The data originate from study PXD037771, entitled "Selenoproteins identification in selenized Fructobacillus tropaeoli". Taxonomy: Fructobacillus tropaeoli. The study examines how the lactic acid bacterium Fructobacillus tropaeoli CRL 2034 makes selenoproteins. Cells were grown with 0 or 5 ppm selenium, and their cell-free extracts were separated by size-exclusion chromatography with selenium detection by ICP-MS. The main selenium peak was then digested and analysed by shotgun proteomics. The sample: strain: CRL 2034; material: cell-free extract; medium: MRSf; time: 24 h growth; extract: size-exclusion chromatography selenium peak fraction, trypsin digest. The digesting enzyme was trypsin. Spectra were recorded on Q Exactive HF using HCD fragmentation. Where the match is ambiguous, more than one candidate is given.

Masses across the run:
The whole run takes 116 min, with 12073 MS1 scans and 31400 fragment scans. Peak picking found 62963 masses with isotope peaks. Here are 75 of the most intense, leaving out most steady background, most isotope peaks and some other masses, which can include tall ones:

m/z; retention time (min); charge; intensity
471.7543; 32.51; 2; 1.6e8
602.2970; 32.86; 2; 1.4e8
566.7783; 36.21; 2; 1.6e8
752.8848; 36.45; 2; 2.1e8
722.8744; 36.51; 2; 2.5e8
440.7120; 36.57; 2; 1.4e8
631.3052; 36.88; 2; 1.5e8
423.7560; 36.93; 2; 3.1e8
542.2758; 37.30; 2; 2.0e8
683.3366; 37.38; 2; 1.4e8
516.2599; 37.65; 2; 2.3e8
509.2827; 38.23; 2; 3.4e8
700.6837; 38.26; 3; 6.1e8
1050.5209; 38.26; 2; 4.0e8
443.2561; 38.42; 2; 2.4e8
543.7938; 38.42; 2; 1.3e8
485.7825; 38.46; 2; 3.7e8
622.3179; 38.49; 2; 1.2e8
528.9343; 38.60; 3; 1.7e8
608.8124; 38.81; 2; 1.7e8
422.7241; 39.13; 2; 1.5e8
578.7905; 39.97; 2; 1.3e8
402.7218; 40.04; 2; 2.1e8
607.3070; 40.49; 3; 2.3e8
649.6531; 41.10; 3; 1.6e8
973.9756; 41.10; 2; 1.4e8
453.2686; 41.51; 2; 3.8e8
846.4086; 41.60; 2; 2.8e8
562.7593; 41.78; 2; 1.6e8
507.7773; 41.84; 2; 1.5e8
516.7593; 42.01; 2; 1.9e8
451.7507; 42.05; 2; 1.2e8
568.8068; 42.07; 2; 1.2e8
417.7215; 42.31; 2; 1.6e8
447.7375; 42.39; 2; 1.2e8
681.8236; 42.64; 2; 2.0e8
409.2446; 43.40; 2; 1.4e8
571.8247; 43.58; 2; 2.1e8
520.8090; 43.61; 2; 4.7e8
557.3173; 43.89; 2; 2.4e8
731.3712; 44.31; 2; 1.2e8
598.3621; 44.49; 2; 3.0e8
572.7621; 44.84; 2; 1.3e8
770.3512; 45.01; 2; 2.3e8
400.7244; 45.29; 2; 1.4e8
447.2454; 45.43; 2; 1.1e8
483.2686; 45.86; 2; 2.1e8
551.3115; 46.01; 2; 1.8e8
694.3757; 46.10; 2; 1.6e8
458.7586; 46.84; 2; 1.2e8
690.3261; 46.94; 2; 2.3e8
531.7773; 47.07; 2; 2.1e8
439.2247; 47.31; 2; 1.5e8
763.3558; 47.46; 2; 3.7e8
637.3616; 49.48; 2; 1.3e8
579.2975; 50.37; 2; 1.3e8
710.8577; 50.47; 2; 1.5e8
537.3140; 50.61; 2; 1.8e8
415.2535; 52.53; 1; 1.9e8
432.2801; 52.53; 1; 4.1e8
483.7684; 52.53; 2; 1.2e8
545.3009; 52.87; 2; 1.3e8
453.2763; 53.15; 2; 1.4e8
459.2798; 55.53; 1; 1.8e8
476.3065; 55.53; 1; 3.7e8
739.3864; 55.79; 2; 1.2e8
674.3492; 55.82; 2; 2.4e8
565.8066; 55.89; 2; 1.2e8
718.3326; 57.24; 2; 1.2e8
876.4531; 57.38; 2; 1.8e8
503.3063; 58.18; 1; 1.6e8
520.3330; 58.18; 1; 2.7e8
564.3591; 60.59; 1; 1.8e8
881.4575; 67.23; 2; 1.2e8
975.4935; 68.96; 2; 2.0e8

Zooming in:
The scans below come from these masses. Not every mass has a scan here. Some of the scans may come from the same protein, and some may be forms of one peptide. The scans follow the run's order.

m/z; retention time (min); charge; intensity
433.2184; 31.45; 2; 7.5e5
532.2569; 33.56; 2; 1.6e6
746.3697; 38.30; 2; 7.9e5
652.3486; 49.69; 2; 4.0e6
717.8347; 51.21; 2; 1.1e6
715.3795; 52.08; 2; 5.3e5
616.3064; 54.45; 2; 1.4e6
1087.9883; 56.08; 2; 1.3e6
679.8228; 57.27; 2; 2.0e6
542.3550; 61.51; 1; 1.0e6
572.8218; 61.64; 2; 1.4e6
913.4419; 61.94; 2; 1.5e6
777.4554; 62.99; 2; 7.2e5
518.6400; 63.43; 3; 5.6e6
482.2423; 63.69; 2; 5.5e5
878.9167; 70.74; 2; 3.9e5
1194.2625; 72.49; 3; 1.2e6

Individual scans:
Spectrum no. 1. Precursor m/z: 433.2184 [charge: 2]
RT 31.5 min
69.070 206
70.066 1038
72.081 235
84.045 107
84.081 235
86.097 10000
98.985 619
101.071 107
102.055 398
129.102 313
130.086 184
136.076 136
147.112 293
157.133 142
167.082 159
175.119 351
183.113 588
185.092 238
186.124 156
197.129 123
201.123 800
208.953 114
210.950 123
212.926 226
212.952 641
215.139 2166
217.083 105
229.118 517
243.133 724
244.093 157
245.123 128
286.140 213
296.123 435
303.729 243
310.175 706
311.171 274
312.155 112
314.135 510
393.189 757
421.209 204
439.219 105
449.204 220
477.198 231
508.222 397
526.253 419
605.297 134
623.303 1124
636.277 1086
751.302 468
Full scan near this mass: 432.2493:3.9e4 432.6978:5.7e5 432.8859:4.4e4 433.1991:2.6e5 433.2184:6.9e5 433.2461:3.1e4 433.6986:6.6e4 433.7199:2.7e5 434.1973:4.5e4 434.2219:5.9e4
Call: IEPSEYK
Reliability: near certain, 98%
From: site-specific DNA-methyltransferase (adenine-specific) (R53137_KAKDMLNK_01137, A0ABN9YXN4)
Explained peaks: y1 = 147.112 | y2 = 310.175 | y3 = 439.219 | y4 = 526.253 | y5 = 623.303 | y5(2+) = 312.155 | b2 = 243.133 | y1-H2O = 129.102 | y1-NH3 = 130.086 | y3-H2O = 421.209 | y5-H2O = 605.297 | a2 = 215.139 | int. PS-H2O = 167.082 | int. PS = 185.092 | int. SE = 217.083 | int. EPS-H2O = 296.123 | int. EPS = 314.135 | int. PSEY = 477.198 | imm. P = 70.066 | imm. E-H2O = 84.045 | imm. K-NH3 = 84.081 | imm. L/I = 86.097 | imm. E = 102.055 | imm. Y = 136.076

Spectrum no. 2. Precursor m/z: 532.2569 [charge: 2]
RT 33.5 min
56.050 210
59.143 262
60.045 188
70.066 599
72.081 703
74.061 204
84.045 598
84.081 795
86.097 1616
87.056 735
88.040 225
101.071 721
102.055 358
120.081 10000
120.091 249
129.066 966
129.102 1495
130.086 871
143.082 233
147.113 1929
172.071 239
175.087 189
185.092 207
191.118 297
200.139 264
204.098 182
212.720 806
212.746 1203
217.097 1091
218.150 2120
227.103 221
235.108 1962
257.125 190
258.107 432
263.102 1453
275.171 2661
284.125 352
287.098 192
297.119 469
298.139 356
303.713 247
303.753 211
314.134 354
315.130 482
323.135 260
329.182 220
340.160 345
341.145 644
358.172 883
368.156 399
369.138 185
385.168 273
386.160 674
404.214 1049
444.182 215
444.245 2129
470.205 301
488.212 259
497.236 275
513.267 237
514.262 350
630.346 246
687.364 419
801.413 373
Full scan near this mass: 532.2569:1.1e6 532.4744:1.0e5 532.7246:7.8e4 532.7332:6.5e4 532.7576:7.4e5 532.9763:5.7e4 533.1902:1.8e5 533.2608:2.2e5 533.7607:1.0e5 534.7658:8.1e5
Call: FDNGVSPEAK
Reliability: near certain, 99%
From: site-specific DNA-methyltransferase (adenine-specific) (R53137_KAKDMLNK_01137, A0ABN9YXN4)
Explained peaks: y1 = 147.113 | y2 = 218.150 | y4 = 444.245 | y6 = 630.346 | y7 = 687.364 | y8 = 801.413 | b2 = 263.102 | y1-H2O = 129.102 | y1-NH3 = 130.086 | y2-H2O = 200.139 | y3-H2O = 329.182 | y5-H2O = 513.267 | a2 = 235.108 | int. NG = 172.071 | int. SP = 185.092 | int. PE = 227.103 | int. DNG = 287.098 | int. PEA = 298.139 | int. SPE = 314.134 | int. NGVS = 358.172 | imm. S = 60.045 | imm. P = 70.066 | imm. V = 72.081 | imm. E-H2O = 84.045 | imm. K-NH3 = 84.081 | imm. N = 87.056 | imm. D = 88.040 | imm. E = 102.055 | imm. F = 120.081

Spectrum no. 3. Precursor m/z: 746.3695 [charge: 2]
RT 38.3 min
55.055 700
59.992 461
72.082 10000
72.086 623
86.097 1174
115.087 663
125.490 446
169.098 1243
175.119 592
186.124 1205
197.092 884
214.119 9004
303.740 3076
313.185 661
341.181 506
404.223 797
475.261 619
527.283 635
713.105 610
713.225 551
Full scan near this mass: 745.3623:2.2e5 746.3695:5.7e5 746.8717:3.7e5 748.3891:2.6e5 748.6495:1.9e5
Call: VNVNGGGFSGQAGATR
Reliability: very likely, 85%
Competing matches: something unlisted - long shot, 15%
From: Small ribosomal subunit protein uS9 (rpsI, A0A3F3HGJ4)
Explained peaks: y1 = 175.119 | y4 = 404.223 | y5 = 475.261 | b2 = 214.119 | b3 = 313.185 | b2-NH3 = 197.092 | a2 = 186.124 | imm. V = 72.082

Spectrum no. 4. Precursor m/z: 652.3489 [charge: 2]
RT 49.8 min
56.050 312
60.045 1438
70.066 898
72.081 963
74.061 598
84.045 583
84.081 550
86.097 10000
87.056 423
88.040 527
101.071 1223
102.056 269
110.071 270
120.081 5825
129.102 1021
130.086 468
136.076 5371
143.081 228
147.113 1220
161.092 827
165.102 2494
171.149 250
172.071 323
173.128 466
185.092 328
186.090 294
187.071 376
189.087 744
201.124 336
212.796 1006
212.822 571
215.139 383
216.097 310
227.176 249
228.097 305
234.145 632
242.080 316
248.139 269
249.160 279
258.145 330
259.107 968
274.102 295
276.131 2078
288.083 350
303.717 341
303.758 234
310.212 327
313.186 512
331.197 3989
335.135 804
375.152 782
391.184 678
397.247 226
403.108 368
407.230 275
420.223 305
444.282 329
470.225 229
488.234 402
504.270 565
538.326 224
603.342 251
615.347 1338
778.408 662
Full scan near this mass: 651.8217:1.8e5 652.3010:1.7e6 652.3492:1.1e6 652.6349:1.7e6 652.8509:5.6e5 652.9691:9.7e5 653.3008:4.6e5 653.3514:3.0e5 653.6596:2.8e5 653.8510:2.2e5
Call: FQQSPLVIDEK
Reliability: near certain, 99%
From: Metal-binding protein (FTRO_0060230, A0A3F3H3W4)
Explained peaks: y1 = 147.113 | y3 = 391.184 | y4 = 504.270 | y5 = 603.342 | b2 = 276.131 | y1-H2O = 129.102 | y1-NH3 = 130.086 | y2-H2O = 258.145 | b2-NH3 = 259.107 | a2 = 248.139 | int. SP = 185.092 | int. QS = 216.097 | int. PLV = 310.212 | int. SPLV = 397.247 | int. PLVID = 538.326 | imm. S = 60.045 | imm. P = 70.066 | imm. V = 72.081 | imm. E-H2O = 84.045 | imm. K-NH3 = 84.081 | imm. L/I = 86.097 | imm. D = 88.040 | imm. Q = 101.071 | imm. E = 102.056 | imm. F = 120.081

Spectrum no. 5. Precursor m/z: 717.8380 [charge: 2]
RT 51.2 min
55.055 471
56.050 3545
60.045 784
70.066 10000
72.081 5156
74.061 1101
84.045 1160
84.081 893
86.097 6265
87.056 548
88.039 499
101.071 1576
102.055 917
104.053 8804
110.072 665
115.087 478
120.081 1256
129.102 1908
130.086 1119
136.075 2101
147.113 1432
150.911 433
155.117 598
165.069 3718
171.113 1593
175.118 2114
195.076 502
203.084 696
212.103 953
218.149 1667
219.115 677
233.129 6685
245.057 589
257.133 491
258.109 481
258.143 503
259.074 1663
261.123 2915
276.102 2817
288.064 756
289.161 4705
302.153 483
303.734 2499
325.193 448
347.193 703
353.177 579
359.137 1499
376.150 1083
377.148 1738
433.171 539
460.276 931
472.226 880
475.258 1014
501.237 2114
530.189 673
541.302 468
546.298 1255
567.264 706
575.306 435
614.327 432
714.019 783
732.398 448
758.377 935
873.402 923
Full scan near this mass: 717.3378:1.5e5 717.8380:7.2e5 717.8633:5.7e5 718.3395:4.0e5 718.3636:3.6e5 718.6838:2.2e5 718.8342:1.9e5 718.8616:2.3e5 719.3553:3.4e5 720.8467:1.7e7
Call: unknown

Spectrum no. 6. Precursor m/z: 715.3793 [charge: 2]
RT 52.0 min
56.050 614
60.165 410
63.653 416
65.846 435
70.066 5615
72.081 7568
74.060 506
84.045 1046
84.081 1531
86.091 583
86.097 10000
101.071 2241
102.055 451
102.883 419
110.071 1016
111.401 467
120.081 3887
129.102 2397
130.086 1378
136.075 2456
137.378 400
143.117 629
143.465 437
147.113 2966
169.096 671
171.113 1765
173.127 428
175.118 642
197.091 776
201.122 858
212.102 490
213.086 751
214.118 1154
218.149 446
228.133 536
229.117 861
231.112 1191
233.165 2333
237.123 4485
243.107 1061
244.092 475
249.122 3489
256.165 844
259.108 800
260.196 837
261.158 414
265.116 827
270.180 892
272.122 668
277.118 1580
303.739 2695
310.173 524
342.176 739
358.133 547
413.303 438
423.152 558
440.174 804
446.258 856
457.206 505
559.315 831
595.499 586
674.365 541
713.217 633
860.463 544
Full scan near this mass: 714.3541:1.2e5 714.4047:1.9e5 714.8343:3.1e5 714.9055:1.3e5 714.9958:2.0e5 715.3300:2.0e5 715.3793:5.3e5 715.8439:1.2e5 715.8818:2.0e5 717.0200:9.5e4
Call: VNQDIVSVEADIK
Reliability: near certain, 99%
From: site-specific DNA-methyltransferase (adenine-specific) (R53137_KAKDMLNK_01137, A0ABN9YXN4)
Explained peaks: y1 = 147.113 | y2 = 260.196 | y4 = 446.258 | y6 = 674.365 | y8 = 860.463 | b2 = 214.118 | b3 = 342.176 | b4 = 457.206 | y1-H2O = 129.102 | y1-NH3 = 130.086 | b2-NH3 = 197.091 | b4-NH3 = 440.174 | int. NQD = 358.133 | imm. V = 72.081 | imm. E-H2O = 84.045 | imm. K-NH3 = 84.081 | imm. L/I = 86.097 | imm. Q = 101.071 | imm. E = 102.055

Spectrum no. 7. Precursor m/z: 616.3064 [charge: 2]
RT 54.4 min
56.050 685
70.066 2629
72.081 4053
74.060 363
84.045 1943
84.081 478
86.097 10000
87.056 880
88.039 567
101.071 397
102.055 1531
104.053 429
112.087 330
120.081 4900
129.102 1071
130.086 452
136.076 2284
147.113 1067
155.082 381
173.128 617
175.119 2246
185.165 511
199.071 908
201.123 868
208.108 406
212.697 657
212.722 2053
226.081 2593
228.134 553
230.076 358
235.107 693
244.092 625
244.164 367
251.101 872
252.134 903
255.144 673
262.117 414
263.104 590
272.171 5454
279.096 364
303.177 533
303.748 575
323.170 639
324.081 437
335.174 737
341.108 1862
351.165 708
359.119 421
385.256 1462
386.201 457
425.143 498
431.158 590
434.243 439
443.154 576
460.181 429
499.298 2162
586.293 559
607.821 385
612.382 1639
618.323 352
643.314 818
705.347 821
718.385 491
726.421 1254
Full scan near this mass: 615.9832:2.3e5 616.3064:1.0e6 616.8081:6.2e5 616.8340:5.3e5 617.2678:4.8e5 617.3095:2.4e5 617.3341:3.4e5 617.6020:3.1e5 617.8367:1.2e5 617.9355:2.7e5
Call: ENDFNLNIPR
Reliability: near certain, 99%
From: site-specific DNA-methyltransferase (adenine-specific) (R53137_KAKDMLNK_01137, A0ABN9YXN4)
Explained peaks: y1 = 175.119 | y2 = 272.171 | y3 = 385.256 | y4 = 499.298 | y5 = 612.382 | y6 = 726.421 | b2 = 244.092 | b3 = 359.119 | y2-NH3 = 255.144 | b2-H2O = 226.081 | b3-H2O = 341.108 | a1 = 102.055 | int. NL = 228.134 | int. ND = 230.076 | int. DF-CO = 235.107 | int. FN = 262.117 | int. DF = 263.104 | imm. P = 70.066 | imm. E-H2O = 84.045 | imm. L/I = 86.097 | imm. N = 87.056 | imm. D = 88.039 | imm. R-NH3 = 112.087 | imm. F = 120.081

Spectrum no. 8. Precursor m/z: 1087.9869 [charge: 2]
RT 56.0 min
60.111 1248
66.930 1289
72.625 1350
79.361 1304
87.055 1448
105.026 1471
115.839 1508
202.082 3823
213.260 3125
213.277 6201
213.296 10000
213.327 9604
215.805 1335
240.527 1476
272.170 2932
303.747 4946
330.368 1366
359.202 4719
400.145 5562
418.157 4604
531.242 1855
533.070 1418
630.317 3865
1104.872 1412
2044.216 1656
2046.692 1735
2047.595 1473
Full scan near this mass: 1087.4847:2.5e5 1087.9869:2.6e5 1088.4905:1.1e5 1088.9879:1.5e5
Call: NSDTLAGDWPDGTVDGVDSPR selected as M+1
Reliability: very likely, 90%
From: site-specific DNA-methyltransferase (adenine-specific) (R53137_KAKDMLNK_01137, A0ABN9YXN4)
Explained peaks: y2 = 272.170 | y3 = 359.202 | y6 = 630.317 | b2 = 202.082 | b4 = 418.157 | b5 = 531.242 | b4-H2O = 400.145 | a1 = 87.055

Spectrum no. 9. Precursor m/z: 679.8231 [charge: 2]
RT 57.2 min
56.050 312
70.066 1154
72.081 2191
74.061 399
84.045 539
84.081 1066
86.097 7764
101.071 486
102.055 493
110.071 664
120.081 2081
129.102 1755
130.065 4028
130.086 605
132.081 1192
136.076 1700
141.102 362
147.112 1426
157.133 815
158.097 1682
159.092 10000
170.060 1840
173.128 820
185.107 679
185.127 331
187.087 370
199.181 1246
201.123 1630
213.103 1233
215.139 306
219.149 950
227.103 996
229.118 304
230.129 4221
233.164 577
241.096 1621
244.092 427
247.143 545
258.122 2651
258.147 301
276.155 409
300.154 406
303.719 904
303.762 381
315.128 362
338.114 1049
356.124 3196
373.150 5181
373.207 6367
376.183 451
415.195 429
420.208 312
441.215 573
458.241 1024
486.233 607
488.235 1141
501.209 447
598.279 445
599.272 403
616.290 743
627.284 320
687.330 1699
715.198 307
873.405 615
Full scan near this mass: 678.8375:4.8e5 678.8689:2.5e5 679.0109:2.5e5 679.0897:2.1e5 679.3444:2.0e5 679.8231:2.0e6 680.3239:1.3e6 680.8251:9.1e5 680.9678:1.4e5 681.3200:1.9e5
Call: WADIWAQDPEK
Reliability: near certain, 99%
From: site-specific DNA-methyltransferase (adenine-specific) (R53137_KAKDMLNK_01137, A0ABN9YXN4)
Explained peaks: y1 = 147.112 | y2 = 276.155 | y3 = 373.207 | y4 = 488.235 | y5 = 616.290 | y6 = 687.330 | y7 = 873.405 | b2 = 258.122 | b3 = 373.150 | b4 = 486.233 | y1-H2O = 129.102 | y1-NH3 = 130.086 | y2-H2O = 258.147 | y5-H2O = 598.279 | y5-NH3 = 599.272 | a2 = 230.129 | a4 = 458.241 | int. DI-CO = 201.123 | int. PE = 227.103 | int. DI = 229.118 | int. QD = 244.092 | int. ADI = 300.154 | int. AQD = 315.128 | int. DIW = 415.195 | int. WAQD = 501.209 | imm. P = 70.066 | imm. E-H2O = 84.045 | imm. K-NH3 = 84.081 | imm. L/I = 86.097 | imm. Q = 101.071 | imm. E = 102.055 | imm. W = 159.092

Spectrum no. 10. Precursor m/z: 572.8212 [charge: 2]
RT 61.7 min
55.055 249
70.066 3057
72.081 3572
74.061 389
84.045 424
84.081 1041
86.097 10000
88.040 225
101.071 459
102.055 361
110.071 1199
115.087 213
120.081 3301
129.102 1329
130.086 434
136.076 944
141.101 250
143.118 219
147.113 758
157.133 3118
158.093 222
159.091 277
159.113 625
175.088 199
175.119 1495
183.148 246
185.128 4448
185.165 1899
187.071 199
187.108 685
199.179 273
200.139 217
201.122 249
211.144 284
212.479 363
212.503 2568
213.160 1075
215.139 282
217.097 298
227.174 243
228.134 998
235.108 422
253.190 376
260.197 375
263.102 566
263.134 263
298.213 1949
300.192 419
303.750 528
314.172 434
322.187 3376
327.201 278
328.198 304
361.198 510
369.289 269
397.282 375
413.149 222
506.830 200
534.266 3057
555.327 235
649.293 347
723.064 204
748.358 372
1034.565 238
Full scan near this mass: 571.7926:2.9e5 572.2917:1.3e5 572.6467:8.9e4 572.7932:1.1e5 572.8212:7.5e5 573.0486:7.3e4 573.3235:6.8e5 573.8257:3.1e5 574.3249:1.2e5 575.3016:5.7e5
Call: ALLVVDPDFR
Reliability: near certain, 99%
From: Small ribosomal subunit protein uS9 (rpsI, A0A3F3HGJ4)
Explained peaks: y1 = 175.119 | y2 = 322.187 | y4 = 534.266 | y5 = 649.293 | y6 = 748.358 | b2 = 185.128 | b3 = 298.213 | b4 = 397.282 | y1-NH3 = 158.093 | a2 = 157.133 | a4 = 369.289 | int. LV-CO = 185.165 | int. LL-CO = 199.179 | int. LV = 213.160 | int. LL = 227.174 | int. DF-CO = 235.108 | int. DF = 263.102 | int. VVD = 314.172 | imm. P = 70.066 | imm. V = 72.081 | imm. L/I = 86.097 | imm. D = 88.040 | imm. F = 120.081

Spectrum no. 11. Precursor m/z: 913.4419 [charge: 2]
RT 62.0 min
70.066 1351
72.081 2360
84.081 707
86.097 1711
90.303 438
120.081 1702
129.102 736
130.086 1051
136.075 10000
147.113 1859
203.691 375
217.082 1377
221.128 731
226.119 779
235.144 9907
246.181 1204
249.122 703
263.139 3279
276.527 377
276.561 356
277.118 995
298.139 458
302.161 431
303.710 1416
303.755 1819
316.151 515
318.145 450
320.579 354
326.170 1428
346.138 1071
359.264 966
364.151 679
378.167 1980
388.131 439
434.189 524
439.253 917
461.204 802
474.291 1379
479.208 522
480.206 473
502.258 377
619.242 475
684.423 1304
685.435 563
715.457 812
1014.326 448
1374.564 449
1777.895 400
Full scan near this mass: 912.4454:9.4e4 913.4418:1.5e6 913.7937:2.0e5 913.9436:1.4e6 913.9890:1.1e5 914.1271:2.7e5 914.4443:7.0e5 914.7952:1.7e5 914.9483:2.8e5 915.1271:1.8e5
Call: YVDTFEEEEPIDLVK
Reliability: near certain, 99%
From: site-specific DNA-methyltransferase (adenine-specific) (R53137_KAKDMLNK_01137, A0ABN9YXN4)
Explained peaks: y1 = 147.113 | y2 = 246.181 | y3 = 359.264 | y4 = 474.291 | y6 = 684.423 | b2 = 263.139 | b3 = 378.167 | b4 = 479.208 | y1-H2O = 129.102 | y1-NH3 = 130.086 | b4-H2O = 461.204 | a2 = 235.144 | int. DT = 217.082 | int. TF-CO = 221.128 | int. TF = 249.122 | int. FE = 277.118 | int. VDT-H2O = 298.139 | int. VDT = 316.151 | int. PID = 326.170 | int. DTF-H2O = 346.138 | int. DTF = 364.151 | int. PIDL = 439.253 | imm. P = 70.066 | imm. V = 72.081 | imm. K-NH3 = 84.081 | imm. L/I = 86.097 | imm. F = 120.081 | imm. Y = 136.075

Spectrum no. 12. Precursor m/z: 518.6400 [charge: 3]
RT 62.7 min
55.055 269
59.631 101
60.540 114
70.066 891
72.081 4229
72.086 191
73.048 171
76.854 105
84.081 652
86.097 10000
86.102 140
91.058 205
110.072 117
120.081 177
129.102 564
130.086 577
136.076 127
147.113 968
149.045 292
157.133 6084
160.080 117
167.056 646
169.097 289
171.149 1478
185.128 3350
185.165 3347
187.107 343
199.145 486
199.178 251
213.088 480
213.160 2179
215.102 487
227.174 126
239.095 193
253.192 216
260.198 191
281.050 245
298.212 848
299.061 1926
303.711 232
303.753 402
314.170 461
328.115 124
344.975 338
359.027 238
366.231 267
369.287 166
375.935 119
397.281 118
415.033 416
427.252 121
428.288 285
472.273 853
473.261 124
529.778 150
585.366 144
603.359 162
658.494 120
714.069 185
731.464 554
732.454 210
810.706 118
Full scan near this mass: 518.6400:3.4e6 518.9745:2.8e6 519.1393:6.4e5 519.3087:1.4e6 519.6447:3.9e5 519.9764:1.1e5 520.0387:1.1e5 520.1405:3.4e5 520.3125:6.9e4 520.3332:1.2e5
Against scan 10, the neutral mass is about 409.27 Da heavier. Recurring here: scan 10's b2, b3 and b4. Moved by the same mass: scan 10's y2 to 731.464 (y6 here).
Call: ALLVVDPDFRPALK
Reliability: near certain, 99%
From: Small ribosomal subunit protein uS9 (rpsI, A0A3F3HGJ4)
Explained peaks: y1 = 147.113 | y2 = 260.198 | y4 = 428.288 | y6 = 731.464 | y6(2+) = 366.231 | y8(2+) = 472.273 | y9(2+) = 529.778 | b2 = 185.128 | b3 = 298.212 | b4 = 397.281 | y1-H2O = 129.102 | y1-NH3 = 130.086 | a2 = 157.133 | a4 = 369.287 | int. PA = 169.097 | int. VV-CO = 171.149 | int. LV-CO = 185.165 | int. VD-CO = 187.107 | int. VV = 199.145 | int. DP = 213.088 | int. LV = 213.160 | int. VD = 215.102 | int. LL = 227.174 | int. VVD = 314.170 | int. DPD = 328.115 | int. LVVD = 427.252 | imm. P = 70.066 | imm. V = 72.081 | imm. K-NH3 = 84.081 | imm. L/I = 86.097 | imm. F = 120.081

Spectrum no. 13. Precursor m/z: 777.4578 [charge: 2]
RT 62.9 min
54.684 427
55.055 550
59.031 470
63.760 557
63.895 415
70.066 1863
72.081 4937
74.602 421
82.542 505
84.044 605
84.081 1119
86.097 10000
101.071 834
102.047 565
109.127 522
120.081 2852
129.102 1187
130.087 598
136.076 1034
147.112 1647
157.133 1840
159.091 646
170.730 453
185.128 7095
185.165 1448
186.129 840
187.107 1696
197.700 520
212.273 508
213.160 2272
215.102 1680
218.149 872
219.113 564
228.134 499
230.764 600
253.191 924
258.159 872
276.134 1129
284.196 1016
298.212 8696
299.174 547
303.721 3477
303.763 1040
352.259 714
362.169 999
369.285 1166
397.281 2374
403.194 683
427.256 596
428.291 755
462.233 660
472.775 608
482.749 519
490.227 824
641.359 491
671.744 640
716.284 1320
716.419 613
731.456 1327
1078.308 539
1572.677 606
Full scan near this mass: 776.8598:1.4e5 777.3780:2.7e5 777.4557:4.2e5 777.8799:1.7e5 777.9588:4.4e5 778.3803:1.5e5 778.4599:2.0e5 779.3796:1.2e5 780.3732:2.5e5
The same neutral mass as scan 12, in a different charge state and at about the same time. Recurring here: scan 12's b2, b3, b4, y1, y4 and y6.
Call: ALLVVDPDFRPALK
Reliability: very likely, 90%
From: Small ribosomal subunit protein uS9 (rpsI, A0A3F3HGJ4)
Explained peaks: y1 = 147.112 | y4 = 428.291 | y6 = 731.456 | b2 = 185.128 | b3 = 298.212 | b4 = 397.281 | y1-H2O = 129.102 | y1-NH3 = 130.087 | a2 = 157.133 | a4 = 369.285 | int. LV-CO = 185.165 | int. VD-CO = 187.107 | int. LV = 213.160 | int. VD = 215.102 | int. LVVD = 427.256 | imm. P = 70.066 | imm. V = 72.081 | imm. K-NH3 = 84.081 | imm. L/I = 86.097 | imm. F = 120.081

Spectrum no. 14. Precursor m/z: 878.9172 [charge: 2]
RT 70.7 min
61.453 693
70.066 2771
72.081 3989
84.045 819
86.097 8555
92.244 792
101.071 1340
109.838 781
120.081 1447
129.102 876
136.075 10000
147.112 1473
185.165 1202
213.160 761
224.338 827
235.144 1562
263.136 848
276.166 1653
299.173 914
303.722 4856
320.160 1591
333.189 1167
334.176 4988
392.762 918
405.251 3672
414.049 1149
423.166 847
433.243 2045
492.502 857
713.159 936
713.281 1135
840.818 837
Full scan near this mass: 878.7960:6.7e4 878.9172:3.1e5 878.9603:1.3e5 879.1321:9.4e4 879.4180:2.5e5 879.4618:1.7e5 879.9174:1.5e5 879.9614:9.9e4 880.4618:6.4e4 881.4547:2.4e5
Call: LGYVIEPGDMFSDWK
Reliability: very likely, 90%
From: site-specific DNA-methyltransferase (adenine-specific) (R53137_KAKDMLNK_01137, A0ABN9YXN4)
Explained peaks: y1 = 147.112 | y2 = 333.189 | b3 = 334.176 | b4 = 433.243 | y1-H2O = 129.102 | a4 = 405.251 | int. VI-CO = 185.165 | int. VI = 213.160 | int. GYV = 320.160 | imm. P = 70.066 | imm. V = 72.081 | imm. E-H2O = 84.045 | imm. L/I = 86.097 | imm. F = 120.081 | imm. Y = 136.075

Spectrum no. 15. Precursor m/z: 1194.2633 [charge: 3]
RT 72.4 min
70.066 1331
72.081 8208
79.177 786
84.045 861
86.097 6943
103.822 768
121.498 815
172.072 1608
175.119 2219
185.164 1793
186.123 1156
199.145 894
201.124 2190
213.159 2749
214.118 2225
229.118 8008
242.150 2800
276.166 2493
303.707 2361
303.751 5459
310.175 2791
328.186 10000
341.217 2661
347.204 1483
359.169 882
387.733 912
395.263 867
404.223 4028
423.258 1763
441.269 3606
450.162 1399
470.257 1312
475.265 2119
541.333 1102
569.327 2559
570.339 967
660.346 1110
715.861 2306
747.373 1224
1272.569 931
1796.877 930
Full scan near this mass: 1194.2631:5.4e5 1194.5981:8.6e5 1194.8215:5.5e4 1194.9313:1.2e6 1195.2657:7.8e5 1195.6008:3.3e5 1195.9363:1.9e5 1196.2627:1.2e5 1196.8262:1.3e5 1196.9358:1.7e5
Relative to scan 3, the neutral mass is about 2089.04 Da heavier. The peaks in common include that scan's y1, y4 and y5.
Call: EVVLQPFNATDTLGNYDVLVNVNGGGFSGQAGATR
Reliability: very likely, 90%
From: Small ribosomal subunit protein uS9 (rpsI, A0A3F3HGJ4)
Explained peaks: y1 = 175.119 | y2 = 276.166 | y3 = 347.204 | y4 = 404.223 | y5 = 475.265 | y7 = 660.346 | y8 = 747.373 | b2 = 229.118 | b3 = 328.186 | b4 = 441.269 | b5 = 569.327 | b3-H2O = 310.175 | b4-H2O = 423.258 | a2 = 201.124 | a5 = 541.333 | int. GN = 172.072 | int. VL-CO = 185.164 | int. VN-CO = 186.123 | int. VV = 199.145 | int. VL = 213.159 | int. VN = 214.118 | int. LQ = 242.150 | int. VLQ = 341.217 | int. PFN = 359.169 | int. GNYD = 450.162 | imm. P = 70.066 | imm. V = 72.081 | imm. E-H2O = 84.045 | imm. L/I = 86.097

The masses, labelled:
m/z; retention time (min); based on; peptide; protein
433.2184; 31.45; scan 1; IEPSEYK; site-specific DNA-methyltransferase (adenine-specific) (A0ABN9YXN4)
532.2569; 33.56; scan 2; FDNGVSPEAK; site-specific DNA-methyltransferase (adenine-specific) (A0ABN9YXN4)
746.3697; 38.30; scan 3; VNVNGGGFSGQAGATR; rpsI
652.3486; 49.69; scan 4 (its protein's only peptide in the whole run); FQQSPLVIDEK; Metal-binding protein (A0A3F3H3W4) (rests on one peptide)
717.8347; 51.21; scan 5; not assigned; -
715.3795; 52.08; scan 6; VNQDIVSVEADIK; site-specific DNA-methyltransferase (adenine-specific) (A0ABN9YXN4)
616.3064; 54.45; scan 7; ENDFNLNIPR; site-specific DNA-methyltransferase (adenine-specific) (A0ABN9YXN4)
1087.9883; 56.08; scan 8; NSDTLAGDWPDGTVDGVDSPR selected as M+1; site-specific DNA-methyltransferase (adenine-specific) (A0ABN9YXN4)
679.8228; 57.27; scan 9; WADIWAQDPEK; site-specific DNA-methyltransferase (adenine-specific) (A0ABN9YXN4)
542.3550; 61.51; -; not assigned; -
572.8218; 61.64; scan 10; ALLVVDPDFR; rpsI
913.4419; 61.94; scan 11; YVDTFEEEEPIDLVK; site-specific DNA-methyltransferase (adenine-specific) (A0ABN9YXN4)
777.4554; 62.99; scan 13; ALLVVDPDFRPALK; rpsI
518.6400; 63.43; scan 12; ALLVVDPDFRPALK; rpsI
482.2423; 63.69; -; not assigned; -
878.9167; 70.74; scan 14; LGYVIEPGDMFSDWK; site-specific DNA-methyltransferase (adenine-specific) (A0ABN9YXN4)
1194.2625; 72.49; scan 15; EVVLQPFNATDTLGNYDVLVNVNGGGFSGQAGATR; rpsI

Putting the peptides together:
- Scans 1, 2, 6, 7, 8, 9, 11 and 14: 8 peptides of site-specific DNA-methyltransferase (adenine-specific) (R53137_KAKDMLNK_01137, A0ABN9YXN4). These scans cover residues 22-28, 57-67, 76-90, 110-119, 274-294 and 458-495 of its 531 residues.
- Scans 3, 10, 12, 13 and 15: 4 peptides of Small ribosomal subunit protein uS9 (rpsI, A0A3F3HGJ4). These scans cover residues 47-81 and 87-100 of its 131 residues.